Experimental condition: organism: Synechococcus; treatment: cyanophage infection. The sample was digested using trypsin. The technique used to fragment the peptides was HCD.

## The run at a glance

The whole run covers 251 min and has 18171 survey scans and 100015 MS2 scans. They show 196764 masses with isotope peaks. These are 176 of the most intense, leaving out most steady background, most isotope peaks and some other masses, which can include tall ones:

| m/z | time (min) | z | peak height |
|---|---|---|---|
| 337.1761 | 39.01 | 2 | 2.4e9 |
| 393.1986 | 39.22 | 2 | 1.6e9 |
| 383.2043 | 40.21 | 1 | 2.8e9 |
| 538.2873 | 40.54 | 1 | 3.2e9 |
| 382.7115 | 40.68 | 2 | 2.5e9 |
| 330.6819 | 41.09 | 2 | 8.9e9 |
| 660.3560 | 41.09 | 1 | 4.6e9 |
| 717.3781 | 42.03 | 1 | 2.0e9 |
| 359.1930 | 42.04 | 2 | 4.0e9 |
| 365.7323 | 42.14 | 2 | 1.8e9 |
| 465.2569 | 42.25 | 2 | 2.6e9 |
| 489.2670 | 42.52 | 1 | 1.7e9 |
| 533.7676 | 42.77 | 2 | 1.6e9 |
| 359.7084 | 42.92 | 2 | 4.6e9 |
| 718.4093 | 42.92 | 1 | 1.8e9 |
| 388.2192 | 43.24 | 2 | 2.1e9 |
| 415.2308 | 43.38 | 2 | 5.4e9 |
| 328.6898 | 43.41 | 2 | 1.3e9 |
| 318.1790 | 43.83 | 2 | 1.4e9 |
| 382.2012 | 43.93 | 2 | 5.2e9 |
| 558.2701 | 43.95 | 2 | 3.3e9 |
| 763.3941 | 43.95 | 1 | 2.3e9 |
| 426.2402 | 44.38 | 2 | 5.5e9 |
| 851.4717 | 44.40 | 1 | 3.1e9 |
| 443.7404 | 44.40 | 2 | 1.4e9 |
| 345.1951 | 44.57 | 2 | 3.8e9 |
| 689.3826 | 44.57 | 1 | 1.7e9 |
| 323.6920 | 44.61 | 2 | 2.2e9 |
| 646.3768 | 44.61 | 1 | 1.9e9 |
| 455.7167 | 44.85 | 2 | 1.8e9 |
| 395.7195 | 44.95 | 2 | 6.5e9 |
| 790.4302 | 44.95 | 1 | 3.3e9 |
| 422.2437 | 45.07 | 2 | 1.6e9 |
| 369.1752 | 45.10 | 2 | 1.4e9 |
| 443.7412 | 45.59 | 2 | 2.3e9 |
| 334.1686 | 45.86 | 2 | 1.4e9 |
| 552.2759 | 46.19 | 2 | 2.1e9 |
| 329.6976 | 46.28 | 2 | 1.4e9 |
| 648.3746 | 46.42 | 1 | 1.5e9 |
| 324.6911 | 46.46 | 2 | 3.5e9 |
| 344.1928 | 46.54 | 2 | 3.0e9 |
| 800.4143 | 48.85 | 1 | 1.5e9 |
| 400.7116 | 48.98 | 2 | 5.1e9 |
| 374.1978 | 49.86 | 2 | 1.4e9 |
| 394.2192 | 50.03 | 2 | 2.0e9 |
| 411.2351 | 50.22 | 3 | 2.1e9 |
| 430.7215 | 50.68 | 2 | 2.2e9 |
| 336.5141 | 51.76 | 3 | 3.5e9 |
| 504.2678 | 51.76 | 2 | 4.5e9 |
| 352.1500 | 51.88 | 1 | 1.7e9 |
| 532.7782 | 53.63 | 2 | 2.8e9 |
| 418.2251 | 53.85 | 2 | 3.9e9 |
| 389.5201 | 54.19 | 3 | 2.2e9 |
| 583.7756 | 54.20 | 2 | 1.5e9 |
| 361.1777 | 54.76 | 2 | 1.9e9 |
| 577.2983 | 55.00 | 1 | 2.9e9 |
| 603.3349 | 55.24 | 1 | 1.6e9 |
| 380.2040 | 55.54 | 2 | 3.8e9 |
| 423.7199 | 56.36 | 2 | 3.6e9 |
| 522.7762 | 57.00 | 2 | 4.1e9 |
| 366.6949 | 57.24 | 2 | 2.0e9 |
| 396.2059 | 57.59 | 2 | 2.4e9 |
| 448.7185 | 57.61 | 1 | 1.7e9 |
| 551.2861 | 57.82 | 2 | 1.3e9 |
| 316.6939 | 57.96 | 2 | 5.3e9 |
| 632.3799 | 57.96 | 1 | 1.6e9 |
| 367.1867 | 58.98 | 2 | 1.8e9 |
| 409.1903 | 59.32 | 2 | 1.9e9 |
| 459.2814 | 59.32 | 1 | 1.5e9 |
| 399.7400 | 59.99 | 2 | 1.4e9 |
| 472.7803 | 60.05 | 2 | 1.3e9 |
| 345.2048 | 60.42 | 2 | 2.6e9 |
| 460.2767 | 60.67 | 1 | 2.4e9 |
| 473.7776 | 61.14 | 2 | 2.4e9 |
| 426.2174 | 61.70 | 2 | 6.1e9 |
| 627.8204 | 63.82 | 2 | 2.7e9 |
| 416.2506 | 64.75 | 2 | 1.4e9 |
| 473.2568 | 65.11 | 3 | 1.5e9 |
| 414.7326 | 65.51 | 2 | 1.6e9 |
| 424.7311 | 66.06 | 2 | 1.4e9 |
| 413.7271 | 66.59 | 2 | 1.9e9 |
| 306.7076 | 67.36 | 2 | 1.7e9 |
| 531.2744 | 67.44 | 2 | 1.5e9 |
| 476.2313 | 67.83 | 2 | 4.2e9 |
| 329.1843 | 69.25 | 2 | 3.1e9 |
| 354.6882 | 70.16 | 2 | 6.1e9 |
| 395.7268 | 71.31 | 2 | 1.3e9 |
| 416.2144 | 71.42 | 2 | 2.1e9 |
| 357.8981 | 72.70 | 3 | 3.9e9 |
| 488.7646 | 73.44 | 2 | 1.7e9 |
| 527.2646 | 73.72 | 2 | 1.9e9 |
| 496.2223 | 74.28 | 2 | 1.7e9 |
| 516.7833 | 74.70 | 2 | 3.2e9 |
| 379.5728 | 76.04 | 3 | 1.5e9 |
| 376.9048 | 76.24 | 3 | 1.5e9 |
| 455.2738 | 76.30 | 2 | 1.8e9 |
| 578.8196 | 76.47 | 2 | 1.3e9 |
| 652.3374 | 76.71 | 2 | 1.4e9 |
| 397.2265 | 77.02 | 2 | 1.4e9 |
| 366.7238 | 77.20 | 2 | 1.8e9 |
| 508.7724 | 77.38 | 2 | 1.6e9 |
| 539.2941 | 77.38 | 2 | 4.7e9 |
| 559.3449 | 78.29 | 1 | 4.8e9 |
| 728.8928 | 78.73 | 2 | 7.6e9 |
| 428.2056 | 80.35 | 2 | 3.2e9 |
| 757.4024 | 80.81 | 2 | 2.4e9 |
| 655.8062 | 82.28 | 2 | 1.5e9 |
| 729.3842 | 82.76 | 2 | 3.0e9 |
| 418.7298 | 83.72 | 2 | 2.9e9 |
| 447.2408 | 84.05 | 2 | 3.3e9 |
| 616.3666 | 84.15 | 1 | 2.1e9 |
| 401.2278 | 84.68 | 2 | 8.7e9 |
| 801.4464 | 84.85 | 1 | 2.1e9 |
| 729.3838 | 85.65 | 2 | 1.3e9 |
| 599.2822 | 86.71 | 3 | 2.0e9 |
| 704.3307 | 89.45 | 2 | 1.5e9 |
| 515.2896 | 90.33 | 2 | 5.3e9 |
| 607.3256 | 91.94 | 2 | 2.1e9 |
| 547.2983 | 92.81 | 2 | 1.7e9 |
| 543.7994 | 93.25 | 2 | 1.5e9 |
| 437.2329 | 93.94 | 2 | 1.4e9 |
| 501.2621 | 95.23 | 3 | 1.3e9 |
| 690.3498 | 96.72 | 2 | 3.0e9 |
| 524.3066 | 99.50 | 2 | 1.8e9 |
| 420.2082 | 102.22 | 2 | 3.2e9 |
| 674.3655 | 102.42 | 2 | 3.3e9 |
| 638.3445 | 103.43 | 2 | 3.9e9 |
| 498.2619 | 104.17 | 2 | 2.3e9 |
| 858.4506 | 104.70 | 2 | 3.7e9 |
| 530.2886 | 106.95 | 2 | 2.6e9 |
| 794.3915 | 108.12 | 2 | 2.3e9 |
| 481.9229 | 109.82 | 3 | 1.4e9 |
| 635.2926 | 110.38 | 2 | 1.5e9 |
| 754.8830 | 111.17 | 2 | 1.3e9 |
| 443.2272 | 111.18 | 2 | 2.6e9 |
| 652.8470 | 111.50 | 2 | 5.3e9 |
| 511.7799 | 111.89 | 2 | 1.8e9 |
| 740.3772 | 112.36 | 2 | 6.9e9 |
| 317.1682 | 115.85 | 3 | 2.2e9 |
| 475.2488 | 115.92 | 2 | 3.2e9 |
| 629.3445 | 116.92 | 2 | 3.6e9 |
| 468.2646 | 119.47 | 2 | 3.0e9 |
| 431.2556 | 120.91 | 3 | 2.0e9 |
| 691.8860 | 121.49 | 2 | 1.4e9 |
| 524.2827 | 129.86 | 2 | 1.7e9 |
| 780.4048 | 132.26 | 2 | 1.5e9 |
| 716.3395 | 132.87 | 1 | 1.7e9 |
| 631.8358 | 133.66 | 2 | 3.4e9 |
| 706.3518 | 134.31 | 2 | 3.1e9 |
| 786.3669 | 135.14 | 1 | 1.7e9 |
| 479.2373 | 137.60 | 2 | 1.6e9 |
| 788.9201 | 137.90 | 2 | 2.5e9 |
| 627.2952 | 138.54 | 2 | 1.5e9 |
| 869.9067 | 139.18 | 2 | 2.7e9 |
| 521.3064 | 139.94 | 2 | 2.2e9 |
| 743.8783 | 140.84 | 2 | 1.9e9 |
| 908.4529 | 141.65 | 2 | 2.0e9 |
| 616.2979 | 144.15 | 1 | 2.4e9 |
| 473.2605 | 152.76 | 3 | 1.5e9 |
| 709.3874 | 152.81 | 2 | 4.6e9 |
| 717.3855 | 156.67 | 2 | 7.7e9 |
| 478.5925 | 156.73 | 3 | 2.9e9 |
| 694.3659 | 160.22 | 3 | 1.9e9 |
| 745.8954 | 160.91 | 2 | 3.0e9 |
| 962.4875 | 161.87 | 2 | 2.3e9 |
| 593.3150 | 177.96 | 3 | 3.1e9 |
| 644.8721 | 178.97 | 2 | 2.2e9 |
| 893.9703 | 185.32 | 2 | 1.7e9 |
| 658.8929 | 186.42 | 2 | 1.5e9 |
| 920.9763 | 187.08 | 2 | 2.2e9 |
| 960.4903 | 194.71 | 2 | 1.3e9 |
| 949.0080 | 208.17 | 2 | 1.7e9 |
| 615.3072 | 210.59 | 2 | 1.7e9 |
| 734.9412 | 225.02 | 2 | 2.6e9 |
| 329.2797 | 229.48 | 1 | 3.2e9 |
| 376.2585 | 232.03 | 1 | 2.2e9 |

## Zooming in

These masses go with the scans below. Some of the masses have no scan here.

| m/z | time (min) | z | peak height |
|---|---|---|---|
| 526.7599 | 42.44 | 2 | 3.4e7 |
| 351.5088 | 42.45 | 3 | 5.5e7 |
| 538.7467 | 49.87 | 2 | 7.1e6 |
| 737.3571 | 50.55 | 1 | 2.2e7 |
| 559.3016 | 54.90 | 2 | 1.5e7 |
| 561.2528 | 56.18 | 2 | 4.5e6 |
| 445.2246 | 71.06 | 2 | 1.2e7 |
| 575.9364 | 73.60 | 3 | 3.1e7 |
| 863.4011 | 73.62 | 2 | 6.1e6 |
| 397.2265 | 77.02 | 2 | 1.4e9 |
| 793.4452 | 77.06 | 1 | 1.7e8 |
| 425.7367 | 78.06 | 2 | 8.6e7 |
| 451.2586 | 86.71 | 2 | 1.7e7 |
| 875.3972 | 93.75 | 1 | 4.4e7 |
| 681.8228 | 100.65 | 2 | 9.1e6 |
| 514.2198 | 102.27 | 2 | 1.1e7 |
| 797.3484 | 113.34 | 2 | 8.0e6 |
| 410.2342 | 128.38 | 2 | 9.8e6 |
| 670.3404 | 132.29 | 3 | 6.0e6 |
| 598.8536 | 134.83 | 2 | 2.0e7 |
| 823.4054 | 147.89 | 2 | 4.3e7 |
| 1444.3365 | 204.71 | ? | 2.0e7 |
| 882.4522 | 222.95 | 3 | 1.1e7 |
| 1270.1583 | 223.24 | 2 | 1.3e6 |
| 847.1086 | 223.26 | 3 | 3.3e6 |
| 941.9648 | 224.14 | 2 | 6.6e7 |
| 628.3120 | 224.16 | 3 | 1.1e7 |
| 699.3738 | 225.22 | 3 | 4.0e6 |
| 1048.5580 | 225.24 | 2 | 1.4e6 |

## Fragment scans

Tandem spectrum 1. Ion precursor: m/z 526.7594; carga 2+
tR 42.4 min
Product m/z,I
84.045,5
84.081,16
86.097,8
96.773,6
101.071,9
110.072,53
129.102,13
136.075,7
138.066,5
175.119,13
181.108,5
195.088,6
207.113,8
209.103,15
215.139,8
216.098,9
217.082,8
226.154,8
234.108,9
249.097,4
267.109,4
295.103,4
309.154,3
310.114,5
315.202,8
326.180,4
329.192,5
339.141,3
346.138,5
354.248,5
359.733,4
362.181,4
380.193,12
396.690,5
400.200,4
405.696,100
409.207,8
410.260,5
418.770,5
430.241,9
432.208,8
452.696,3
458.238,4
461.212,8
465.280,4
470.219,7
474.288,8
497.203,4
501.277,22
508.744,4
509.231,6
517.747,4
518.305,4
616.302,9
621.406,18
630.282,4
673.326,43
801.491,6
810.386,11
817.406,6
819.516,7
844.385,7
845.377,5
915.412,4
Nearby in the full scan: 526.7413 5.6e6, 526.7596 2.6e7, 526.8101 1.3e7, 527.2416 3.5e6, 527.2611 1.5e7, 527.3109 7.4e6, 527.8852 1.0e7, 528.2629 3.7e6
Explained peaks: 175.119 y1 +R; 430.241 y4 +PAS; 501.277 y5 +A; 616.302 y6 +D; 673.326 y7 +G; 810.386 y8 +H; 405.696 y8++; 470.219 y9++ +E; 380.193 b3 +LEH; 396.690 y8-H2O++; 461.212 y9-H2O++; 362.181 b3-H2O; 215.139 a2; 195.088 internal-HG; 249.097 internal-EH-H2O; 267.109 internal-EH; 310.114 internal-HGD; 84.045 imm. E-H2O; 86.097 imm. L/I; 110.072 imm. H
What it could be:
1. LEHGDAPASR, probability 99%

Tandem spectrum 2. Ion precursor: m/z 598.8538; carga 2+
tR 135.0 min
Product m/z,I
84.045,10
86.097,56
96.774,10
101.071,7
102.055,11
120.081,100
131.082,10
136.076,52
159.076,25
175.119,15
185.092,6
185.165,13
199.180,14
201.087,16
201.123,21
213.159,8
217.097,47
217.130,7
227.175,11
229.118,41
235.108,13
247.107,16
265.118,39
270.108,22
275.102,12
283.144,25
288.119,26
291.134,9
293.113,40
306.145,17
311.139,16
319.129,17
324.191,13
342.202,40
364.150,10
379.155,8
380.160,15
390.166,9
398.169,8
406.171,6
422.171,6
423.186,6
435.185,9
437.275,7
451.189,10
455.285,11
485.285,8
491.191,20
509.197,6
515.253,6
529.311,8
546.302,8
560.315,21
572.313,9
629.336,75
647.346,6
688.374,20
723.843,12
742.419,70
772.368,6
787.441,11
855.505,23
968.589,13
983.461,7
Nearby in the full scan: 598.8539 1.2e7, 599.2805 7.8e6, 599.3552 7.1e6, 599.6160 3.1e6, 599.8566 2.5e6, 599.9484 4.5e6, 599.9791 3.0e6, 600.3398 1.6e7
Explained peaks: 175.119 y1 +R; 485.285 y5; 572.313 y6 +S; 629.336 y7 +G; 742.419 y8 +L; 855.505 y9 +I; 968.589 y10 +L; 229.118 b2 +EV; 342.202 b3 +L; 455.285 b4 +I; 324.191 b3-H2O; 437.275 b4-H2O; 102.055 a1; 201.123 a2; 84.045 imm. E-H2O; 86.097 imm. L/I
What it could be:
1. EVLILGSGPGVR, probability 99%

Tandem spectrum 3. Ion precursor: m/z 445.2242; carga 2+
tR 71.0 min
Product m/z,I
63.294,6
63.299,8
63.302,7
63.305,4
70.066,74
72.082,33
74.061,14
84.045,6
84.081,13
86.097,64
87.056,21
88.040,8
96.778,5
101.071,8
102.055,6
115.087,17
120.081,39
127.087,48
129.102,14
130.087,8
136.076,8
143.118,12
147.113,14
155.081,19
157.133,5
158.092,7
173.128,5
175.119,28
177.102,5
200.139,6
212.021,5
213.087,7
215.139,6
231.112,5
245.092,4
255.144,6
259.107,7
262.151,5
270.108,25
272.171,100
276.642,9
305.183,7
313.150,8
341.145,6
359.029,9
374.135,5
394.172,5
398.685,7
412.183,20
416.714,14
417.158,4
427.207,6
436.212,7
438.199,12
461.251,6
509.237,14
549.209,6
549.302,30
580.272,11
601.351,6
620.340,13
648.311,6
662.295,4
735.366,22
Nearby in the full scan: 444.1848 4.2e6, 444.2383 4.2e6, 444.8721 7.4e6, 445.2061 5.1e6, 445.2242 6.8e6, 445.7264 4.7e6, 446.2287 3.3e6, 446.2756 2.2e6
Explained peaks: 147.113 y1 +K; 305.183 y3 +GT; 549.302 y5 +PF; 620.340 y6 +A; 735.366 y7 +D; 416.714 y8++ +P; 155.081 b2 +GP; 270.108 b3 +D; 341.145 b4 +A; 438.199 b5 +P; 129.102 y1-H2O; 130.087 y1-NH3; 127.087 a2; 313.150 a4; 70.066 imm. P; 74.061 imm. T; 84.081 imm. K-NH3; 88.040 imm. D; 120.081 imm. F
What it could be:
1. GPDAPFGTK, probability 99%

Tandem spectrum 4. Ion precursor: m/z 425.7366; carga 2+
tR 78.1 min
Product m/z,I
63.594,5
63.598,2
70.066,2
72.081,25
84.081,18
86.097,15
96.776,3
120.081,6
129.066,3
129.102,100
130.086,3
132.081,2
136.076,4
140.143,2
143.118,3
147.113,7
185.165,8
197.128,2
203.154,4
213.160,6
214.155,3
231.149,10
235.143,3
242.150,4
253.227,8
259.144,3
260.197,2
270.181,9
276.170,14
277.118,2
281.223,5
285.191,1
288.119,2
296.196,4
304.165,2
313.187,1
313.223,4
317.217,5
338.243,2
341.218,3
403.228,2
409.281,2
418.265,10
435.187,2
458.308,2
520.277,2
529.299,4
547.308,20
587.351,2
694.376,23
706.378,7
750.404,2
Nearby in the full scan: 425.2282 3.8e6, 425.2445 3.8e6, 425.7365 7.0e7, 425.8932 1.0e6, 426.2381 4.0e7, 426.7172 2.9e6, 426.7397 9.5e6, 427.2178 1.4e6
Explained peaks: 147.113 y1 +K; 260.197 y2 +I; 317.217 y3 +G; 418.265 y4 +T; 547.308 y5 +E; 694.376 y6 +F; 304.165 b2 +(+57.02)-VF; 130.086 y1-NH3; 529.299 y5-H2O; 129.102 a1; 276.170 a2; 277.118 internal-FE; 288.119 internal-ETG; 435.187 internal-FETG; 72.081 imm. V; 84.081 imm. K-NH3; 86.097 imm. L/I; 120.081 imm. F
What it could be:
1. (+57.02)-VFETGIK, probability 85%
2. something unlisted, probability 15%

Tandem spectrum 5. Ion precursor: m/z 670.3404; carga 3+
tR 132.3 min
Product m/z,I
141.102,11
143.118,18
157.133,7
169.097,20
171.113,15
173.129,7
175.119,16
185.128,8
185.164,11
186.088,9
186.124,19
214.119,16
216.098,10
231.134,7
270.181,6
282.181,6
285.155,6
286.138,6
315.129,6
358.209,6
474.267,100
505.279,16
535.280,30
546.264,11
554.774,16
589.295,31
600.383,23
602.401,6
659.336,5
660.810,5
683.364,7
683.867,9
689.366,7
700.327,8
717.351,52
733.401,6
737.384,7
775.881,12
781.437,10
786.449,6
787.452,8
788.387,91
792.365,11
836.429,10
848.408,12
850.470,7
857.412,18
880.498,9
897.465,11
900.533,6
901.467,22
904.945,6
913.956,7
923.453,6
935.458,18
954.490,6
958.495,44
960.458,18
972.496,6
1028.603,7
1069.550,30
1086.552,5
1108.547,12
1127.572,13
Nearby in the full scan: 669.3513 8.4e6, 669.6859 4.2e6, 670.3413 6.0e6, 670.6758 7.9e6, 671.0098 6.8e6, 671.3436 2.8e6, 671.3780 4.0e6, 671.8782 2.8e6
Explained peaks: 175.119 y1 +R; 474.267 y4 +PTT; 589.295 y5 +D; 717.351 y6 +Q; 788.387 y7 +A; 901.467 y8 +L; 958.495 y9 +G; 1086.552 y10 +Q; 358.209 b3 +(+57.02)-ATK; 505.279 b4 +F; 689.366 b6 +PS; 836.429 b7 +F; 923.453 b8 +S; 1108.547 b10 +QG; 554.774 b10++; 700.327 y6-NH3; 546.264 b10-NH3++; 143.118 internal-GL-CO; 157.133 internal-LA-CO; 171.113 internal-GL; 185.128 internal-LA; 186.088 internal-QG; 216.098 internal-SQ; 315.129 internal-AQD
What it could be:
1. (+57.02)-ATKFPSFSQGLAQDPTTR, probability 65%
2. ATK(+57.02)FPSFSQGLAQDPTTR, probability 10%
3. something unlisted, probability 25%
The fragments leave the site open.

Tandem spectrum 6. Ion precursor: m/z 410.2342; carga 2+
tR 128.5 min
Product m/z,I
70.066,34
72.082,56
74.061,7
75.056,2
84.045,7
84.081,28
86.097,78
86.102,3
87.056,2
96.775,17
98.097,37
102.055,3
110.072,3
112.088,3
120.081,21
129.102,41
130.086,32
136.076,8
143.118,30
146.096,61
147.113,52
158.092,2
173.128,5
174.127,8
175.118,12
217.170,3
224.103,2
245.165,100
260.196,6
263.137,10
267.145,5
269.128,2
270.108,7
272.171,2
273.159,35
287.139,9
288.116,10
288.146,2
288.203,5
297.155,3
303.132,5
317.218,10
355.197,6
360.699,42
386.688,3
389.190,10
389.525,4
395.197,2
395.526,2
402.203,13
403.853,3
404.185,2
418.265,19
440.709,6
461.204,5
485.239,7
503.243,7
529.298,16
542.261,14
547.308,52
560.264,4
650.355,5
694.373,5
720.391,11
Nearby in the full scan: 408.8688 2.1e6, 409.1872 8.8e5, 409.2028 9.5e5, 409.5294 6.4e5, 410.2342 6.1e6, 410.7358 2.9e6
Against scan 4, the neutral mass is about 31.00 Da lighter. Recurring here: that scan's y1, y2, y3, y4, y5 and y6. Shifted by that mass: that scan's b2 to 273.159.
Explained peaks: 147.113 y1 +K; 260.196 y2 +I; 317.218 y3 +G; 418.265 y4 +T; 547.308 y5 +E; 694.373 y6 +F; 273.159 b2 +(+26.02)-VF; 402.203 b3 +E; 129.102 y1-H2O; 130.086 y1-NH3; 529.298 y5-H2O; 485.239 b4-H2O; 542.261 b5-H2O; 98.097 a1; 245.165 a2; 270.108 internal-ETG-H2O; 288.116 internal-ETG; 72.082 imm. V; 74.061 imm. T; 84.045 imm. E-H2O; 84.081 imm. K-NH3; 86.097 imm. L/I; 102.055 imm. E; 120.081 imm. F
What it could be:
1. (+26.02)-VFETGIK, probability 80%
2. something unlisted, probability 20%

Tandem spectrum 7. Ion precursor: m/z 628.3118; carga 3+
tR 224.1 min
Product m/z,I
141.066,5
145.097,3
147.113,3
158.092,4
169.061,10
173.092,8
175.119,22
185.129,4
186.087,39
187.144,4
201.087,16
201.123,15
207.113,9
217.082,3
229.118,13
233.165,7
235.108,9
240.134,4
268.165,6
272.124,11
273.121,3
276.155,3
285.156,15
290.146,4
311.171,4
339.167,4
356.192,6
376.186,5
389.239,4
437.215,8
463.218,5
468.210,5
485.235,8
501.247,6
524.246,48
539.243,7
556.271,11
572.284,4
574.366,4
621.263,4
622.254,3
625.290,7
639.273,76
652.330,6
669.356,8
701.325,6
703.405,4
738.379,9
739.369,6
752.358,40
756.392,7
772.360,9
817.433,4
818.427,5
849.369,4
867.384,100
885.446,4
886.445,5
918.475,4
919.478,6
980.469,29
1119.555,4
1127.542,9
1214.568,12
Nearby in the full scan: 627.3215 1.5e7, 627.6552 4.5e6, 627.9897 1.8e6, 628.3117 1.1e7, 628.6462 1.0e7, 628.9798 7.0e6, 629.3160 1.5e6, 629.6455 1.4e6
Explained peaks: 175.119 y1 +R; 290.146 y2 +D; 437.215 y3 +F; 524.246 y4 +S; 639.273 y5 +D; 752.358 y6 +I; 867.384 y7 +D; 980.469 y8 +I; 1127.542 y9 +F; 1214.568 y10 +S; 186.087 b2 +AN; 285.156 b3 +V; 356.192 b4 +A; 485.235 b5 +E; 556.271 b6 +A; 669.356 b7 +L; 756.392 b8 +S; 273.121 y2-NH3; 621.263 y5-H2O; 849.369 y7-H2O; 169.061 b2-NH3; 339.167 b4-NH3; 468.210 b5-NH3; 539.243 b6-NH3; 652.330 b7-NH3; 738.379 b8-H2O; 885.446 b9-H2O; 158.092 a2; 173.092 internal-AE-CO; 185.129 internal-AL; 201.087 internal-AE; 201.123 internal-LS; 207.113 internal-SF-CO; 229.118 internal-ID; 235.108 internal-SF; 272.124 internal-AEA; 376.186 internal-FID; 463.218 internal-SFID; 886.445 b9-H2O M+1
What it could be:
1. ANVAEALSFIDIDSFDR, probability 99%

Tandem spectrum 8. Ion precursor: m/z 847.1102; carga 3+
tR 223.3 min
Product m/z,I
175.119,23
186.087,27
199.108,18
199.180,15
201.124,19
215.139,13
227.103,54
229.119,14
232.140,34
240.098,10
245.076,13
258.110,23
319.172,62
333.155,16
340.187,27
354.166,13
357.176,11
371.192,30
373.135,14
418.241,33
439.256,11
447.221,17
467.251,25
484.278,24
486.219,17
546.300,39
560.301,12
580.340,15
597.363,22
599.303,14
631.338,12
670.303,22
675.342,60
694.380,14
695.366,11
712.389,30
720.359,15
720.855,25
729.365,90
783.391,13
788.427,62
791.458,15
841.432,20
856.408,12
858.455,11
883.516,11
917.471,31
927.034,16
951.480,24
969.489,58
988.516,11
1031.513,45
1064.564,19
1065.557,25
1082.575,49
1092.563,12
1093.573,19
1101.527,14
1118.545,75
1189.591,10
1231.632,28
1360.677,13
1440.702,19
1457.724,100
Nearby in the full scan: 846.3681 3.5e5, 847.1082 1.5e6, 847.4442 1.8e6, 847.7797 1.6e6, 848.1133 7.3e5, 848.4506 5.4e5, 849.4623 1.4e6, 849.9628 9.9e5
Explained peaks: 175.119 y1 +R; 232.140 y2 +G; 319.172 y3 +S; 418.241 y4 +V; 546.300 y5 +Q; 675.342 y6 +E; 788.427 y7 +L; 917.471 y8 +E; 1031.513 y9 +N; 1118.545 y10 +S; 1231.632 y11 +L; 1360.677 y12 +E; 1457.724 y13 +P; 729.365 y13++; 258.110 b2 +QE; 371.192 b3 +L; 484.278 b4 +L; 597.363 b5 +L; 712.389 b6 +D; 841.432 b7 +E; 969.489 b8 +Q; 1082.575 b9 +L; 1101.527 y10-NH3; 1440.702 y13-NH3; 720.359 y13-H2O++; 720.855 y13-NH3++; 240.098 b2-H2O; 354.166 b3-NH3; 467.251 b4-NH3; 580.340 b5-NH3; 694.380 b6-H2O; 695.366 b6-NH3; 951.480 b8-H2O; 1064.564 b9-H2O; 1065.557 b9-NH3; 199.108 internal-PE-CO; 201.124 internal-LS; 227.103 internal-PE; 229.119 internal-LD; 245.076 internal-DE; 340.187 internal-LPE; 357.176 internal-NEL; 373.135 internal-DEQ; 486.219 internal-LDEQ; 670.303 internal-PELSNE
What it could be:
1. QELLLDEQLPELSNELEQVSGR, probability 90%

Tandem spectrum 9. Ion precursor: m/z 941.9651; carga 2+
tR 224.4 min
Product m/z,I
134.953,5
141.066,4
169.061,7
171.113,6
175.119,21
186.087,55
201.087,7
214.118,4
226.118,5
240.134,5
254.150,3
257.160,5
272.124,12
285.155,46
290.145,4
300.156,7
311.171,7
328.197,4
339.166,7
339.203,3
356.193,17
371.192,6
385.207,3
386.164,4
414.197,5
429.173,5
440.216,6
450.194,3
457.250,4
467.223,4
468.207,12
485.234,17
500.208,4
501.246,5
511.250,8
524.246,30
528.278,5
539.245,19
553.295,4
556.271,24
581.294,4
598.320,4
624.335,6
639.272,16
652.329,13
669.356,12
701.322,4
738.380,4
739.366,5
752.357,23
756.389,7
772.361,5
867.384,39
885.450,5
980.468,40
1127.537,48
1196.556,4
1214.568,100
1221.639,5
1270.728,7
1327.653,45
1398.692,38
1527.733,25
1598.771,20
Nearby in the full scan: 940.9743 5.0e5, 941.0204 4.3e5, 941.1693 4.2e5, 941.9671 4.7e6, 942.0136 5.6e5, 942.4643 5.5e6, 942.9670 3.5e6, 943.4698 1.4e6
The same neutral mass as scan 7, at another charge and at about the same time. Recurring here: that scan's y2, y4, y5, y6, y7, y8, y9 and y10.
Explained peaks: 175.119 y1 +R; 290.145 y2 +D; 524.246 y4 +SF; 639.272 y5 +D; 752.357 y6 +I; 867.384 y7 +D; 980.468 y8 +I; 1127.537 y9 +F; 1214.568 y10 +S; 1327.653 y11 +L; 1398.692 y12 +A; 1527.733 y13 +E; 1598.771 y14 +A; 186.087 b2 +AN; 285.155 b3 +V; 356.193 b4 +A; 485.234 b5 +E; 556.271 b6 +A; 669.356 b7 +L; 756.389 b8 +S; 1196.556 y10-H2O; 169.061 b2-NH3; 339.166 b4-NH3; 467.223 b5-H2O; 468.207 b5-NH3; 539.245 b6-NH3; 652.329 b7-NH3; 738.380 b8-H2O; 739.366 b8-NH3; 885.450 b9-H2O; 257.160 a3; 328.197 a4; 528.278 a6; 171.113 internal-VA; 201.087 internal-AE; 214.118 internal-NV; 272.124 internal-AEA; 300.156 internal-VAE; 371.192 internal-VAEA; 385.207 internal-AEAL; 414.197 internal-NVAE
What it could be:
1. ANVAEALSFIDIDSFDR, probability 99%

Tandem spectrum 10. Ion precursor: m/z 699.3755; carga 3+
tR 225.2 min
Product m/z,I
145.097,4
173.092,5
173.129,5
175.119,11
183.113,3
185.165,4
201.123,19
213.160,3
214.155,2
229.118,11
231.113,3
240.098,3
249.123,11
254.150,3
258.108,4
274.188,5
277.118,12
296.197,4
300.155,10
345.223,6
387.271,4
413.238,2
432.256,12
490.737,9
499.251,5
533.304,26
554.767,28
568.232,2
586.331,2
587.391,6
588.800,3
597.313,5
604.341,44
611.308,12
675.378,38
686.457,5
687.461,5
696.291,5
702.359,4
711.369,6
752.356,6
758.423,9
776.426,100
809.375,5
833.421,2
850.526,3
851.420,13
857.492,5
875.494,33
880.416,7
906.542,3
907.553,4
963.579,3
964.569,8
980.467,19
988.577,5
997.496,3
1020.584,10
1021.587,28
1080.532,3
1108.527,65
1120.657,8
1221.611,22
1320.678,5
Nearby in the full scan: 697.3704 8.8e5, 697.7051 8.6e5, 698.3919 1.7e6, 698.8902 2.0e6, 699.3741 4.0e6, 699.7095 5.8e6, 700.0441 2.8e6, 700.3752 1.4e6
Explained peaks: 175.119 y1 +R; 274.188 y2 +V; 345.223 y3 +A; 432.256 y4 +S; 533.304 y5 +T; 604.341 y6 +A; 675.378 y7 +A; 776.426 y8 +T; 875.494 y9 +V; 988.577 y10 +I; 229.118 b2 +DL; 300.155 b3 +A; 413.238 b4 +I; 752.356 b7 +SHD; 851.420 b8 +V; 980.467 b9 +E; 490.737 b9++; 1108.527 b10 +Q; 554.767 b10++; 1221.611 b11 +I; 611.308 b11++; 1320.678 b12 +V; 711.369 b13++ +T; 586.331 y6-H2O; 833.421 b8-H2O; 702.359 b13-H2O++; 201.123 a2; 1080.532 a10; 145.097 internal-TA-CO; 173.092 internal-TA; 185.165 internal-IV-CO; 213.160 internal-IV; 240.098 internal-EQ-H2O; 258.108 internal-EQ
What it could be:
1. DLAISHDVEQIVTAATSAVR, probability 90%
Probably co-isolated: EFVGGGYVTVLVR, 2+, precursor 698.39. Ions: 277.118 b2; 387.271 y3; 587.391 y5; 686.457 y6; 906.542 y8; 1020.584 y10

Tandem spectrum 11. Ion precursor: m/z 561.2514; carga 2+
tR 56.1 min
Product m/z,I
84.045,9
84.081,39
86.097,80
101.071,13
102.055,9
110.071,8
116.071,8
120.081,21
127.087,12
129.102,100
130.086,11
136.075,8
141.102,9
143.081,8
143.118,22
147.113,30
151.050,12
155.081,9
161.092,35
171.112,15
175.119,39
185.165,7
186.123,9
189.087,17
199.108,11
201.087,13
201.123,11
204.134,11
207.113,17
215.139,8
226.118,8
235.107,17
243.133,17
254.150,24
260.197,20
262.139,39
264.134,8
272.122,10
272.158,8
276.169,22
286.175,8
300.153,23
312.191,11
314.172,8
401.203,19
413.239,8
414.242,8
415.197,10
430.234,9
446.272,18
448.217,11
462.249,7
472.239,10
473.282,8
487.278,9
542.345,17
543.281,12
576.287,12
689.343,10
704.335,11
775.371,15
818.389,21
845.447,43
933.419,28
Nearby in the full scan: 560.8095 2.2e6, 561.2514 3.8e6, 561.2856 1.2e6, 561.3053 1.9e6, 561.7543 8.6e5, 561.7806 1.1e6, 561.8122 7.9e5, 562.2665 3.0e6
Explained peaks: 175.119 y1 +R; 276.169 y2 +T; 462.249 y3 +W; 576.287 y4 +N; 818.389 y7 +GGQ; 933.419 y8 +D; 189.087 b2 +TS; 161.092 a2; 84.045 imm. Q-NH3; 101.071 imm. Q
What it could be:
1. TSDGGQNWTR, probability 99%

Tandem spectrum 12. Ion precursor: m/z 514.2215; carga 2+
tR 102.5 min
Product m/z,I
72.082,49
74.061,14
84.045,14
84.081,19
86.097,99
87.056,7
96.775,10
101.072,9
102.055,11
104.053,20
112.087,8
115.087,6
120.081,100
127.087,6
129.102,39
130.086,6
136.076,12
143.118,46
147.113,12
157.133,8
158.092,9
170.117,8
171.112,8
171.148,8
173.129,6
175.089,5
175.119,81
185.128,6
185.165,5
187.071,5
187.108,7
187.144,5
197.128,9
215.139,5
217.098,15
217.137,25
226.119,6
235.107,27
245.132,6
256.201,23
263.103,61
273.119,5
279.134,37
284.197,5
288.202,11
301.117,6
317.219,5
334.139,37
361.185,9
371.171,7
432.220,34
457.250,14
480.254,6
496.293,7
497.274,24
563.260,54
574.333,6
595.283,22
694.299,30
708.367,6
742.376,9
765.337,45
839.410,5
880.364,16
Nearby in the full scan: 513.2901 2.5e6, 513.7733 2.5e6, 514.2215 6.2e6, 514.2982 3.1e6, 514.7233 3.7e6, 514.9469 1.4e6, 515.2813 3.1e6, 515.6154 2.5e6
Explained peaks: 175.119 y1 +R; 361.185 y3 +AD; 432.220 y4 +A; 563.260 y5 +M; 694.299 y6 +M; 765.337 y7 +A; 880.364 y8 +D; 263.103 b2 +FD; 334.139 b3 +A; 158.092 y1-NH3; 273.119 y2-NH3; 235.107 a2; 187.071 internal-DA; 104.053 imm. M; 112.087 imm. R-NH3; 120.081 imm. F
What it could be:
1. FDAMMAADR, probability 99%

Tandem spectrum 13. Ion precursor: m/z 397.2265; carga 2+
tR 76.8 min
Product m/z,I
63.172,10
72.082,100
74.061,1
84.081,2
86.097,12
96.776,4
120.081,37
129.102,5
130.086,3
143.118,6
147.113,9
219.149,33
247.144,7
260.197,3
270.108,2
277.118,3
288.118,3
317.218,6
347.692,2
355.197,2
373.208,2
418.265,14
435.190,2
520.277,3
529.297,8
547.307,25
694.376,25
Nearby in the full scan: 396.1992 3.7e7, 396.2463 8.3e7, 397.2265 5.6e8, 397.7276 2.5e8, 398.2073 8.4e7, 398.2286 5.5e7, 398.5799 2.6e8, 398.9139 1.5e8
Against scan 4, this peptide measures about 57.02 Da lighter. Shared peaks include scan 4's y1, y2, y3, y4, y5 and y6. Moved by the same mass: scan 4's b2 to 247.144.
Explained peaks: 147.113 y1 +K; 260.197 y2 +I; 317.218 y3 +G; 418.265 y4 +T; 547.307 y5 +E; 694.376 y6 +F; 347.692 y6++; 247.144 b2 +VF; 129.102 y1-H2O; 130.086 y1-NH3; 529.297 y5-H2O; 219.149 a2; 270.108 internal-ETG-H2O; 277.118 internal-FE; 288.118 internal-ETG; 435.190 internal-FETG; 72.082 imm. V; 74.061 imm. T; 84.081 imm. K-NH3; 86.097 imm. L/I; 120.081 imm. F
What it could be:
1. VFETGIK, probability 99%

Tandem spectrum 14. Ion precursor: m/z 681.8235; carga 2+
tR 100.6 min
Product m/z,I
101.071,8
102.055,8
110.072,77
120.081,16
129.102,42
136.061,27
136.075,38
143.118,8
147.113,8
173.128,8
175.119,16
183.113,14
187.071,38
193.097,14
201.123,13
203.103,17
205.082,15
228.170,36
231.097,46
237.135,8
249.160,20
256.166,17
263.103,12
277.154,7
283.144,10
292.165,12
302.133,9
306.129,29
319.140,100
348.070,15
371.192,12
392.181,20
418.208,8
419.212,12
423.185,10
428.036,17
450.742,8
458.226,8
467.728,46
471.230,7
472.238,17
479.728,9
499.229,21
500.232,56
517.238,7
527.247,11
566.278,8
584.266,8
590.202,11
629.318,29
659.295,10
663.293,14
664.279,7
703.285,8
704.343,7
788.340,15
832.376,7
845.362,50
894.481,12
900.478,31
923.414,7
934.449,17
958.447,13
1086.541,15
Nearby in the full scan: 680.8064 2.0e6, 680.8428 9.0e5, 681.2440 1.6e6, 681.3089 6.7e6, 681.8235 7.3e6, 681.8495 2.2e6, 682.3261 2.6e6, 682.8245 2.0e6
Explained peaks: 205.082 y2 +EG; 306.129 y3 +T; 704.343 y7; 256.166 b2 +(+57.02)-VV; 371.192 b3 +D; 458.226 b4 +S; 659.295 b7 +SGG; 788.340 b8 +E; 845.362 b9 +G; 958.447 b10 +I; 187.071 y2-H2O; 527.247 b5-H2O; 584.266 b6-H2O; 129.102 a1; 228.170 a2; 302.133 internal-VDS; 102.055 imm. E
What it could be:
1. (+57.02)-VVDSSGGEGIVTEG, probability 50%
2. something unlisted, probability 50%

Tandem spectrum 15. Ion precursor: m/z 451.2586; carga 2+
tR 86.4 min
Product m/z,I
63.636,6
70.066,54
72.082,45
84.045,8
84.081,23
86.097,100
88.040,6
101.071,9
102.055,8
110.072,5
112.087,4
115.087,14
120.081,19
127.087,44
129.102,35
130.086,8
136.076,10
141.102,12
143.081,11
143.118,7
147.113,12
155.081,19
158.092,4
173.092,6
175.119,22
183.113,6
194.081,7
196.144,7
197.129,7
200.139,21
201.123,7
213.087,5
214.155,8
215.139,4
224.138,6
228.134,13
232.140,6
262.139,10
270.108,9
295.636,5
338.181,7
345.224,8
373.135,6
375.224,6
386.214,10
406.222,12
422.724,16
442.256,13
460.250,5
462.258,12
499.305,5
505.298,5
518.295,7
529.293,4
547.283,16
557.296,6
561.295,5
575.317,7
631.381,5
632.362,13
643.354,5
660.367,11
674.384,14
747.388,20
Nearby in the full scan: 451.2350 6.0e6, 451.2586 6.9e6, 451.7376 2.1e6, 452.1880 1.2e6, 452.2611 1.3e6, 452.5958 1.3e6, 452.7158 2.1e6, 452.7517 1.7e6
Explained peaks: 175.119 y1 +R; 232.140 y2 +G; 561.295 y5 +ITD; 674.384 y6 +L; 228.134 b2 +(+57.02)-VA; 158.092 y1-NH3; 129.102 a1; 200.139 a2; 442.256 parent-H2O++; 72.082 imm. V; 86.097 imm. L/I; 88.040 imm. D; 112.087 imm. R-NH3
What it could be:
1. (+57.02)-VALITDGR, probability 35%
2. something unlisted, probability 65%

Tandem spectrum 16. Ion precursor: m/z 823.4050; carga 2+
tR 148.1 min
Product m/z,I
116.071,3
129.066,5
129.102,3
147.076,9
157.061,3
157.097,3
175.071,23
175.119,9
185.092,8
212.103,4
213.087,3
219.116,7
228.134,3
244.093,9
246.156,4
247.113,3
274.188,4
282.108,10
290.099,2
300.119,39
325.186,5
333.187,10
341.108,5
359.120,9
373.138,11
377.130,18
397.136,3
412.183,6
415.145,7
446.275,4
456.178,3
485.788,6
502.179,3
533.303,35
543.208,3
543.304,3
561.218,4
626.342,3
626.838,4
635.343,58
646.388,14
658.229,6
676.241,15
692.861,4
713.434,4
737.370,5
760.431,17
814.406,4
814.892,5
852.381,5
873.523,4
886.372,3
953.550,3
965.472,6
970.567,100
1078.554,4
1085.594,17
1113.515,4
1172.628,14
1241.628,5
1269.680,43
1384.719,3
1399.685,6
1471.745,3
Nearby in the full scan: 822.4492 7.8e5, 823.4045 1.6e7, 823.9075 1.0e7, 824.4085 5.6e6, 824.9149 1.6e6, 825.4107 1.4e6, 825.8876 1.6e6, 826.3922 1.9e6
Explained peaks: 175.119 y1 +R; 246.156 y2 +A; 333.187 y3 +S; 446.275 y4 +L; 533.303 y5 +S; 646.388 y6 +I; 760.431 y7 +N; 873.523 y8 +L; 970.567 y9 +P; 485.788 y9++; 1085.594 y10 +D; 543.304 y10++; 1172.628 y11 +S; 1269.680 y12 +P; 635.343 y12++; 1384.719 y13 +D; 692.861 y13++; 1471.745 y14 +S; 175.071 b2 +SS; 377.130 b4 +SD; 561.218 b6 +PS; 676.241 b7 +D; 886.372 b9 +PL; 1113.515 b11 +NI; 953.550 y9-NH3; 626.342 y12-H2O++; 626.838 y12-NH3++; 157.061 b2-H2O; 244.093 b3-H2O; 359.120 b4-H2O; 456.178 b5-H2O; 543.208 b6-H2O; 658.229 b7-H2O; 147.076 a2; 814.406 parent-H2O++; 814.892 parent-NH3++; 157.097 internal-PS-CO; 185.092 internal-PS; 213.087 internal-DP; 228.134 internal-LN; 282.108 internal-SDP-H2O; 290.099 internal-SSD; 300.119 internal-SDP; 325.186 internal-PLN; 415.145 internal-DPSD
What it could be:
1. SSSDPSDPLNISLSAR, probability 99%

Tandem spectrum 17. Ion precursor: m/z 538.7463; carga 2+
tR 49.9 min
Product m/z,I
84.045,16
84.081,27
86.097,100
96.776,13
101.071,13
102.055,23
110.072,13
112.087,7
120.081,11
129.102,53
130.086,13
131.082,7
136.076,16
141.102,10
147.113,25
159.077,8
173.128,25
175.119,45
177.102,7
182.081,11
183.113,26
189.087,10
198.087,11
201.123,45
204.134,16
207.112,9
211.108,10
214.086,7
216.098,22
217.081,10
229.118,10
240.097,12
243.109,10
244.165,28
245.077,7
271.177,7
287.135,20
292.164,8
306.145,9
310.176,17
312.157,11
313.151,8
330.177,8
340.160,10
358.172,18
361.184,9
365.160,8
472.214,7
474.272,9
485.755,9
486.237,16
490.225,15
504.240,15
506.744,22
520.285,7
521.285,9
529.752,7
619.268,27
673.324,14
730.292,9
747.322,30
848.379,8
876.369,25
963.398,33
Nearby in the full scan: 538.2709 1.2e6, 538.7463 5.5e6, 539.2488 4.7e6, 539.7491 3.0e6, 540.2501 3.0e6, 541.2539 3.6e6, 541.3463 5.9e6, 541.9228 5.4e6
Explained peaks: 175.119 y1 +R; 361.184 y3 +GE; 490.225 y4 +T(+27.99); 619.268 y5 +E; 747.322 y6 +Q; 876.369 y7 +E; 963.398 y8 +S; 201.123 b2 +LS; 287.135 y2-NH3; 472.214 y4-H2O; 365.160 y6-H2O++; 183.113 b2-H2O; 312.157 b3-H2O; 173.128 a2; 189.087 internal-SE-CO; 217.081 internal-SE; 84.045 imm. E-H2O; 86.097 imm. L/I; 101.071 imm. Q; 102.055 imm. E; 112.087 imm. R-NH3
What it could be:
1. LSEQET(+27.99)GER, probability 90%

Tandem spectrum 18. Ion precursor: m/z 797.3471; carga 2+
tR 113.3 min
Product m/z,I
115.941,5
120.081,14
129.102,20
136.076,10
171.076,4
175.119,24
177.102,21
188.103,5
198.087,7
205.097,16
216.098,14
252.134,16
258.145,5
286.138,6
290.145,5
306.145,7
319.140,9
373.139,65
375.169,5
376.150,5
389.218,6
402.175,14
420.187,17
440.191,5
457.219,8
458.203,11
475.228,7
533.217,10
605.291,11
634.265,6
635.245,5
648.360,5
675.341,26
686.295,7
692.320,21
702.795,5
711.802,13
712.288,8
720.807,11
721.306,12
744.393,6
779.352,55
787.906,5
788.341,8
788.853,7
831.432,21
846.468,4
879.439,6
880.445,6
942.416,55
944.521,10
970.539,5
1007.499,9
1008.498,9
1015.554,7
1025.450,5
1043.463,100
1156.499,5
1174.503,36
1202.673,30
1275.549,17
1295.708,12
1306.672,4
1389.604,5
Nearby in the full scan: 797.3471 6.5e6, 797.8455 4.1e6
Explained peaks: 175.119 y1 +R; 290.145 y2 +D; 389.218 y3 +V; 605.291 y5 +SE; 692.320 y6 +S; 779.352 y7 +S; 942.416 y8 +Y; 1043.463 y9 +T; 1174.503 y10 +M; 1275.549 y11 +T; 1389.604 y12 +N; 205.097 b2 +GF; 319.140 b3 +N; 420.187 b4 +T; 1025.450 y9-H2O; 1156.499 y10-H2O; 686.295 y12-H2O++; 402.175 b4-H2O; 533.217 b5-H2O; 634.265 b6-H2O; 635.245 b6-NH3; 177.102 a2; 788.341 parent-H2O++; 188.103 internal-NT-CO; 198.087 internal-NT-H2O; 216.098 internal-NT; 120.081 imm. F; 136.076 imm. Y
What it could be:
1. GFNTMTYSSSEVDR, probability 99%

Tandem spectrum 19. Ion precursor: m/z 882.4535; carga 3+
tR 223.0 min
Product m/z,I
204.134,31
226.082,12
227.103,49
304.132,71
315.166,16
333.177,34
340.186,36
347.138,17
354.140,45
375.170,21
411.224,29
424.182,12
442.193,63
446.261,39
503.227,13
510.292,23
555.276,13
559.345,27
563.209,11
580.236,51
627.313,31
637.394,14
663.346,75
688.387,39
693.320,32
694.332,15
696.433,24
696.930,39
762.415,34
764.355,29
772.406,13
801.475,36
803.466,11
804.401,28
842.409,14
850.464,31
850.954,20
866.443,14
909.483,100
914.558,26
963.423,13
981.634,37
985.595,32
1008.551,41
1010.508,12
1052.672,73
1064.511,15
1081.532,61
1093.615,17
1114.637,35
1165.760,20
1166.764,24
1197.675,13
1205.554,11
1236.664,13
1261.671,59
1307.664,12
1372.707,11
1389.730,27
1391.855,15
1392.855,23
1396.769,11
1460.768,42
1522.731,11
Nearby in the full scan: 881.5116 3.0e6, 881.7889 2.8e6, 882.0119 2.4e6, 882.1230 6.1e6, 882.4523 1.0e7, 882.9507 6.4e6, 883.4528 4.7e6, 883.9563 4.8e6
Explained peaks: 663.346 y5; 762.415 y6 +V; 909.483 y7 +F; 1008.551 y8 +V; 1236.664 y10 +DL; 842.409 b8; 1081.532 b11 +PAA; 1522.731 b16; 1064.511 b11-NH3; 442.193 internal-PGTAD; 555.276 internal-PGTADL; 627.313 internal-PGPFLD
What it could be:
1. QSPGPFLDPAAPGTADLVFVPYVER selected as M+2, probability 90%

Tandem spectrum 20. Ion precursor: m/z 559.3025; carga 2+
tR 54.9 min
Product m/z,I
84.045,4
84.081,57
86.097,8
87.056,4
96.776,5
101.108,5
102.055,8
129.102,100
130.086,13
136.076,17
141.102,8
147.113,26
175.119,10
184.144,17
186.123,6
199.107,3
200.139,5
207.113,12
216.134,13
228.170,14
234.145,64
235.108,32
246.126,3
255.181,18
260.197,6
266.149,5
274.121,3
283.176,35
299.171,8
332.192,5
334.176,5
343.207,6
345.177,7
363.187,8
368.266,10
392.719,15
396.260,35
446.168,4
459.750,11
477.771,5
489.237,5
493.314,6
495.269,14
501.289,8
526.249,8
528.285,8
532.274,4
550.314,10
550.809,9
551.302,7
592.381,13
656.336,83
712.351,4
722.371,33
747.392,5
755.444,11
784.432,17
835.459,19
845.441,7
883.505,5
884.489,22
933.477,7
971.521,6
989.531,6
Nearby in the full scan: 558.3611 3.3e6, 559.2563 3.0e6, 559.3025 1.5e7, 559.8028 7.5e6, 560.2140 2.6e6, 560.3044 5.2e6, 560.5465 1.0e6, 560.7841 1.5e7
Explained peaks: 175.119 y1 +R; 343.207 y3 +AP; 656.336 y6 +PSE; 784.432 y7 +K; 392.719 y7++; 883.505 y8 +V; 477.771 y9++ +A; 235.108 b2 +YA; 334.176 b3 +V; 207.113 a2; 396.260 internal-AVKP; 84.045 imm. E-H2O; 84.081 imm. K-NH3; 101.108 imm. K; 102.055 imm. E; 136.076 imm. Y
What it could be:
1. YAVKPSEAPR, probability 99%

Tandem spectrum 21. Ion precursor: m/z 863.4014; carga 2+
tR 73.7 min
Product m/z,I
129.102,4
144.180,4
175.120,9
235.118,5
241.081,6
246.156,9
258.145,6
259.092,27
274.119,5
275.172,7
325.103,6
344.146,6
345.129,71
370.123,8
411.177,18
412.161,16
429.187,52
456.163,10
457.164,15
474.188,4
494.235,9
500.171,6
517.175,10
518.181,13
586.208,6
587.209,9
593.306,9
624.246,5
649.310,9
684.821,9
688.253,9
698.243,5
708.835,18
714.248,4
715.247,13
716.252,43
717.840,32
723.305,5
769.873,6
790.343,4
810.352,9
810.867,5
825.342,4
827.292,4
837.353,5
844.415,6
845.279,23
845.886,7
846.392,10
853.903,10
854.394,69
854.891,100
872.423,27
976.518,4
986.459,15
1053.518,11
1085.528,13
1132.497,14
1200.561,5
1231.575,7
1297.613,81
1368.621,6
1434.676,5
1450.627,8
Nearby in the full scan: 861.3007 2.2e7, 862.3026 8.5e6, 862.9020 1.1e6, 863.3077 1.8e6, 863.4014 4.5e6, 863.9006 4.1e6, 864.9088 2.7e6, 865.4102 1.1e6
Explained peaks: 175.120 y1 +R; 246.156 y2 +A; 872.423 y9; 986.459 y10 +N; 1085.528 y11 +V; 1200.561 y12 +D; 1297.613 y13 +P; 649.310 y13++; 1434.676 y14 +H; 717.840 y14++; 429.187 b3 +QYH; 708.835 y14-H2O++; 274.119 b2-H2O; 411.177 b3-H2O; 412.161 b3-NH3; 624.246 b5-NH3; 723.305 b6-NH3; 837.353 b7-NH3; 854.891 parent-NH3++; 235.118 internal-HP
What it could be:
1. QYHPDVNPGNASAEAR, probability 99%

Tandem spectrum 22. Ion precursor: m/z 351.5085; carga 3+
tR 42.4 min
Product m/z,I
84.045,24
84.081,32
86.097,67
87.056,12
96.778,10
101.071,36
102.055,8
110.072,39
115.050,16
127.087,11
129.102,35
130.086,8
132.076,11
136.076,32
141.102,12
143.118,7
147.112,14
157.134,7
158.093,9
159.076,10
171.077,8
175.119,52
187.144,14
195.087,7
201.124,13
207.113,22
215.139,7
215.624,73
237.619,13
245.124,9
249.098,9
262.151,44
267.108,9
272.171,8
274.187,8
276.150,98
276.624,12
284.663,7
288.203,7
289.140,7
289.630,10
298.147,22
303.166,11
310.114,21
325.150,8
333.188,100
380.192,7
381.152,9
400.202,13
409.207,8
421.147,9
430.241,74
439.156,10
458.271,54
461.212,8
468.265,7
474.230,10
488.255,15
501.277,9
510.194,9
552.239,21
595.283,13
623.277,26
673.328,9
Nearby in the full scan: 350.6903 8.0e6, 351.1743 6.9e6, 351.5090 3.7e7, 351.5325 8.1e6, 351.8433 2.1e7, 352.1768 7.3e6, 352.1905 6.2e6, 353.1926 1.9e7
The same neutral mass as scan 1, at another charge and at about the same time. Shared peaks include scan 1's b3, y1, y4, y5 and y7.
Explained peaks: 175.119 y1 +R; 262.151 y2 +S; 333.188 y3 +A; 430.241 y4 +P; 215.624 y4++; 501.277 y5 +A; 673.328 y7 +GD; 380.192 b3 +LEH; 552.239 b5 +GD; 276.624 b5++; 623.277 b6 +A; 158.093 y1-NH3; 245.124 y2-NH3; 207.113 y4-NH3++; 461.212 y9-H2O++; 215.139 a2; 595.283 a6; 159.076 internal-AS; 195.087 internal-HG; 249.098 internal-EH-H2O; 267.108 internal-EH; 310.114 internal-HGD; 381.152 internal-HGDA; 439.156 internal-EHGD; 84.045 imm. E-H2O; 86.097 imm. L/I; 102.055 imm. E; 110.072 imm. H
What it could be:
1. LEHGDAPASR, probability 99%

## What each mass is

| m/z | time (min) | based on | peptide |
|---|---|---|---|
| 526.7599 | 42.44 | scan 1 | LEHGDAPASR |
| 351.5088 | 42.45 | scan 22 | LEHGDAPASR |
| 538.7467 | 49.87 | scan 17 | LSEQET(+27.99)GER |
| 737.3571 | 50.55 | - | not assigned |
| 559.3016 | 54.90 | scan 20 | YAVKPSEAPR |
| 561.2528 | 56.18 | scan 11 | TSDGGQNWTR |
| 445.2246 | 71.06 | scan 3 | GPDAPFGTK |
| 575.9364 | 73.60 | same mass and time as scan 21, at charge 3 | QYHPDVNPGNASAEAR |
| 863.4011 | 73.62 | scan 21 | QYHPDVNPGNASAEAR |
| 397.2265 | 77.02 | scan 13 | VFETGIK |
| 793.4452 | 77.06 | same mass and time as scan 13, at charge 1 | VFETGIK |
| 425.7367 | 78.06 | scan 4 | (+57.02)-VFETGIK |
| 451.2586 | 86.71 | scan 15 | (+57.02)-VALITDGR (only a guess) |
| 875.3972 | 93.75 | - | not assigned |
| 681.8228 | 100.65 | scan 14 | (+57.02)-VVDSSGGEGIVTEG (uncertain) |
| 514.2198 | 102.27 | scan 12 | FDAMMAADR |
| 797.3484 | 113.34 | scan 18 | GFNTMTYSSSEVDR |
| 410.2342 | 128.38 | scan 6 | (+26.02)-VFETGIK (uncertain) |
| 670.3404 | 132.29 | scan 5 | (+57.02)-ATKFPSFSQGLAQDPTTR (uncertain) |
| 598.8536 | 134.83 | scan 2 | EVLILGSGPGVR |
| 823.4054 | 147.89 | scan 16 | SSSDPSDPLNISLSAR |
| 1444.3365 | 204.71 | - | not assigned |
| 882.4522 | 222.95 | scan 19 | QSPGPFLDPAAPGTADLVFVPYVER selected as M+2 |
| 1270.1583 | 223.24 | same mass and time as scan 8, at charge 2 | QELLLDEQLPELSNELEQVSGR |
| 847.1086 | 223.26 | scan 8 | QELLLDEQLPELSNELEQVSGR |
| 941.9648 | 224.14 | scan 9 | ANVAEALSFIDIDSFDR |
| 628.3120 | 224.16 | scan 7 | ANVAEALSFIDIDSFDR |
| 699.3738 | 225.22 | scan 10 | DLAISHDVEQIVTAATSAVR |
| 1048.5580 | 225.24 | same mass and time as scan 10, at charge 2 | DLAISHDVEQIVTAATSAVR |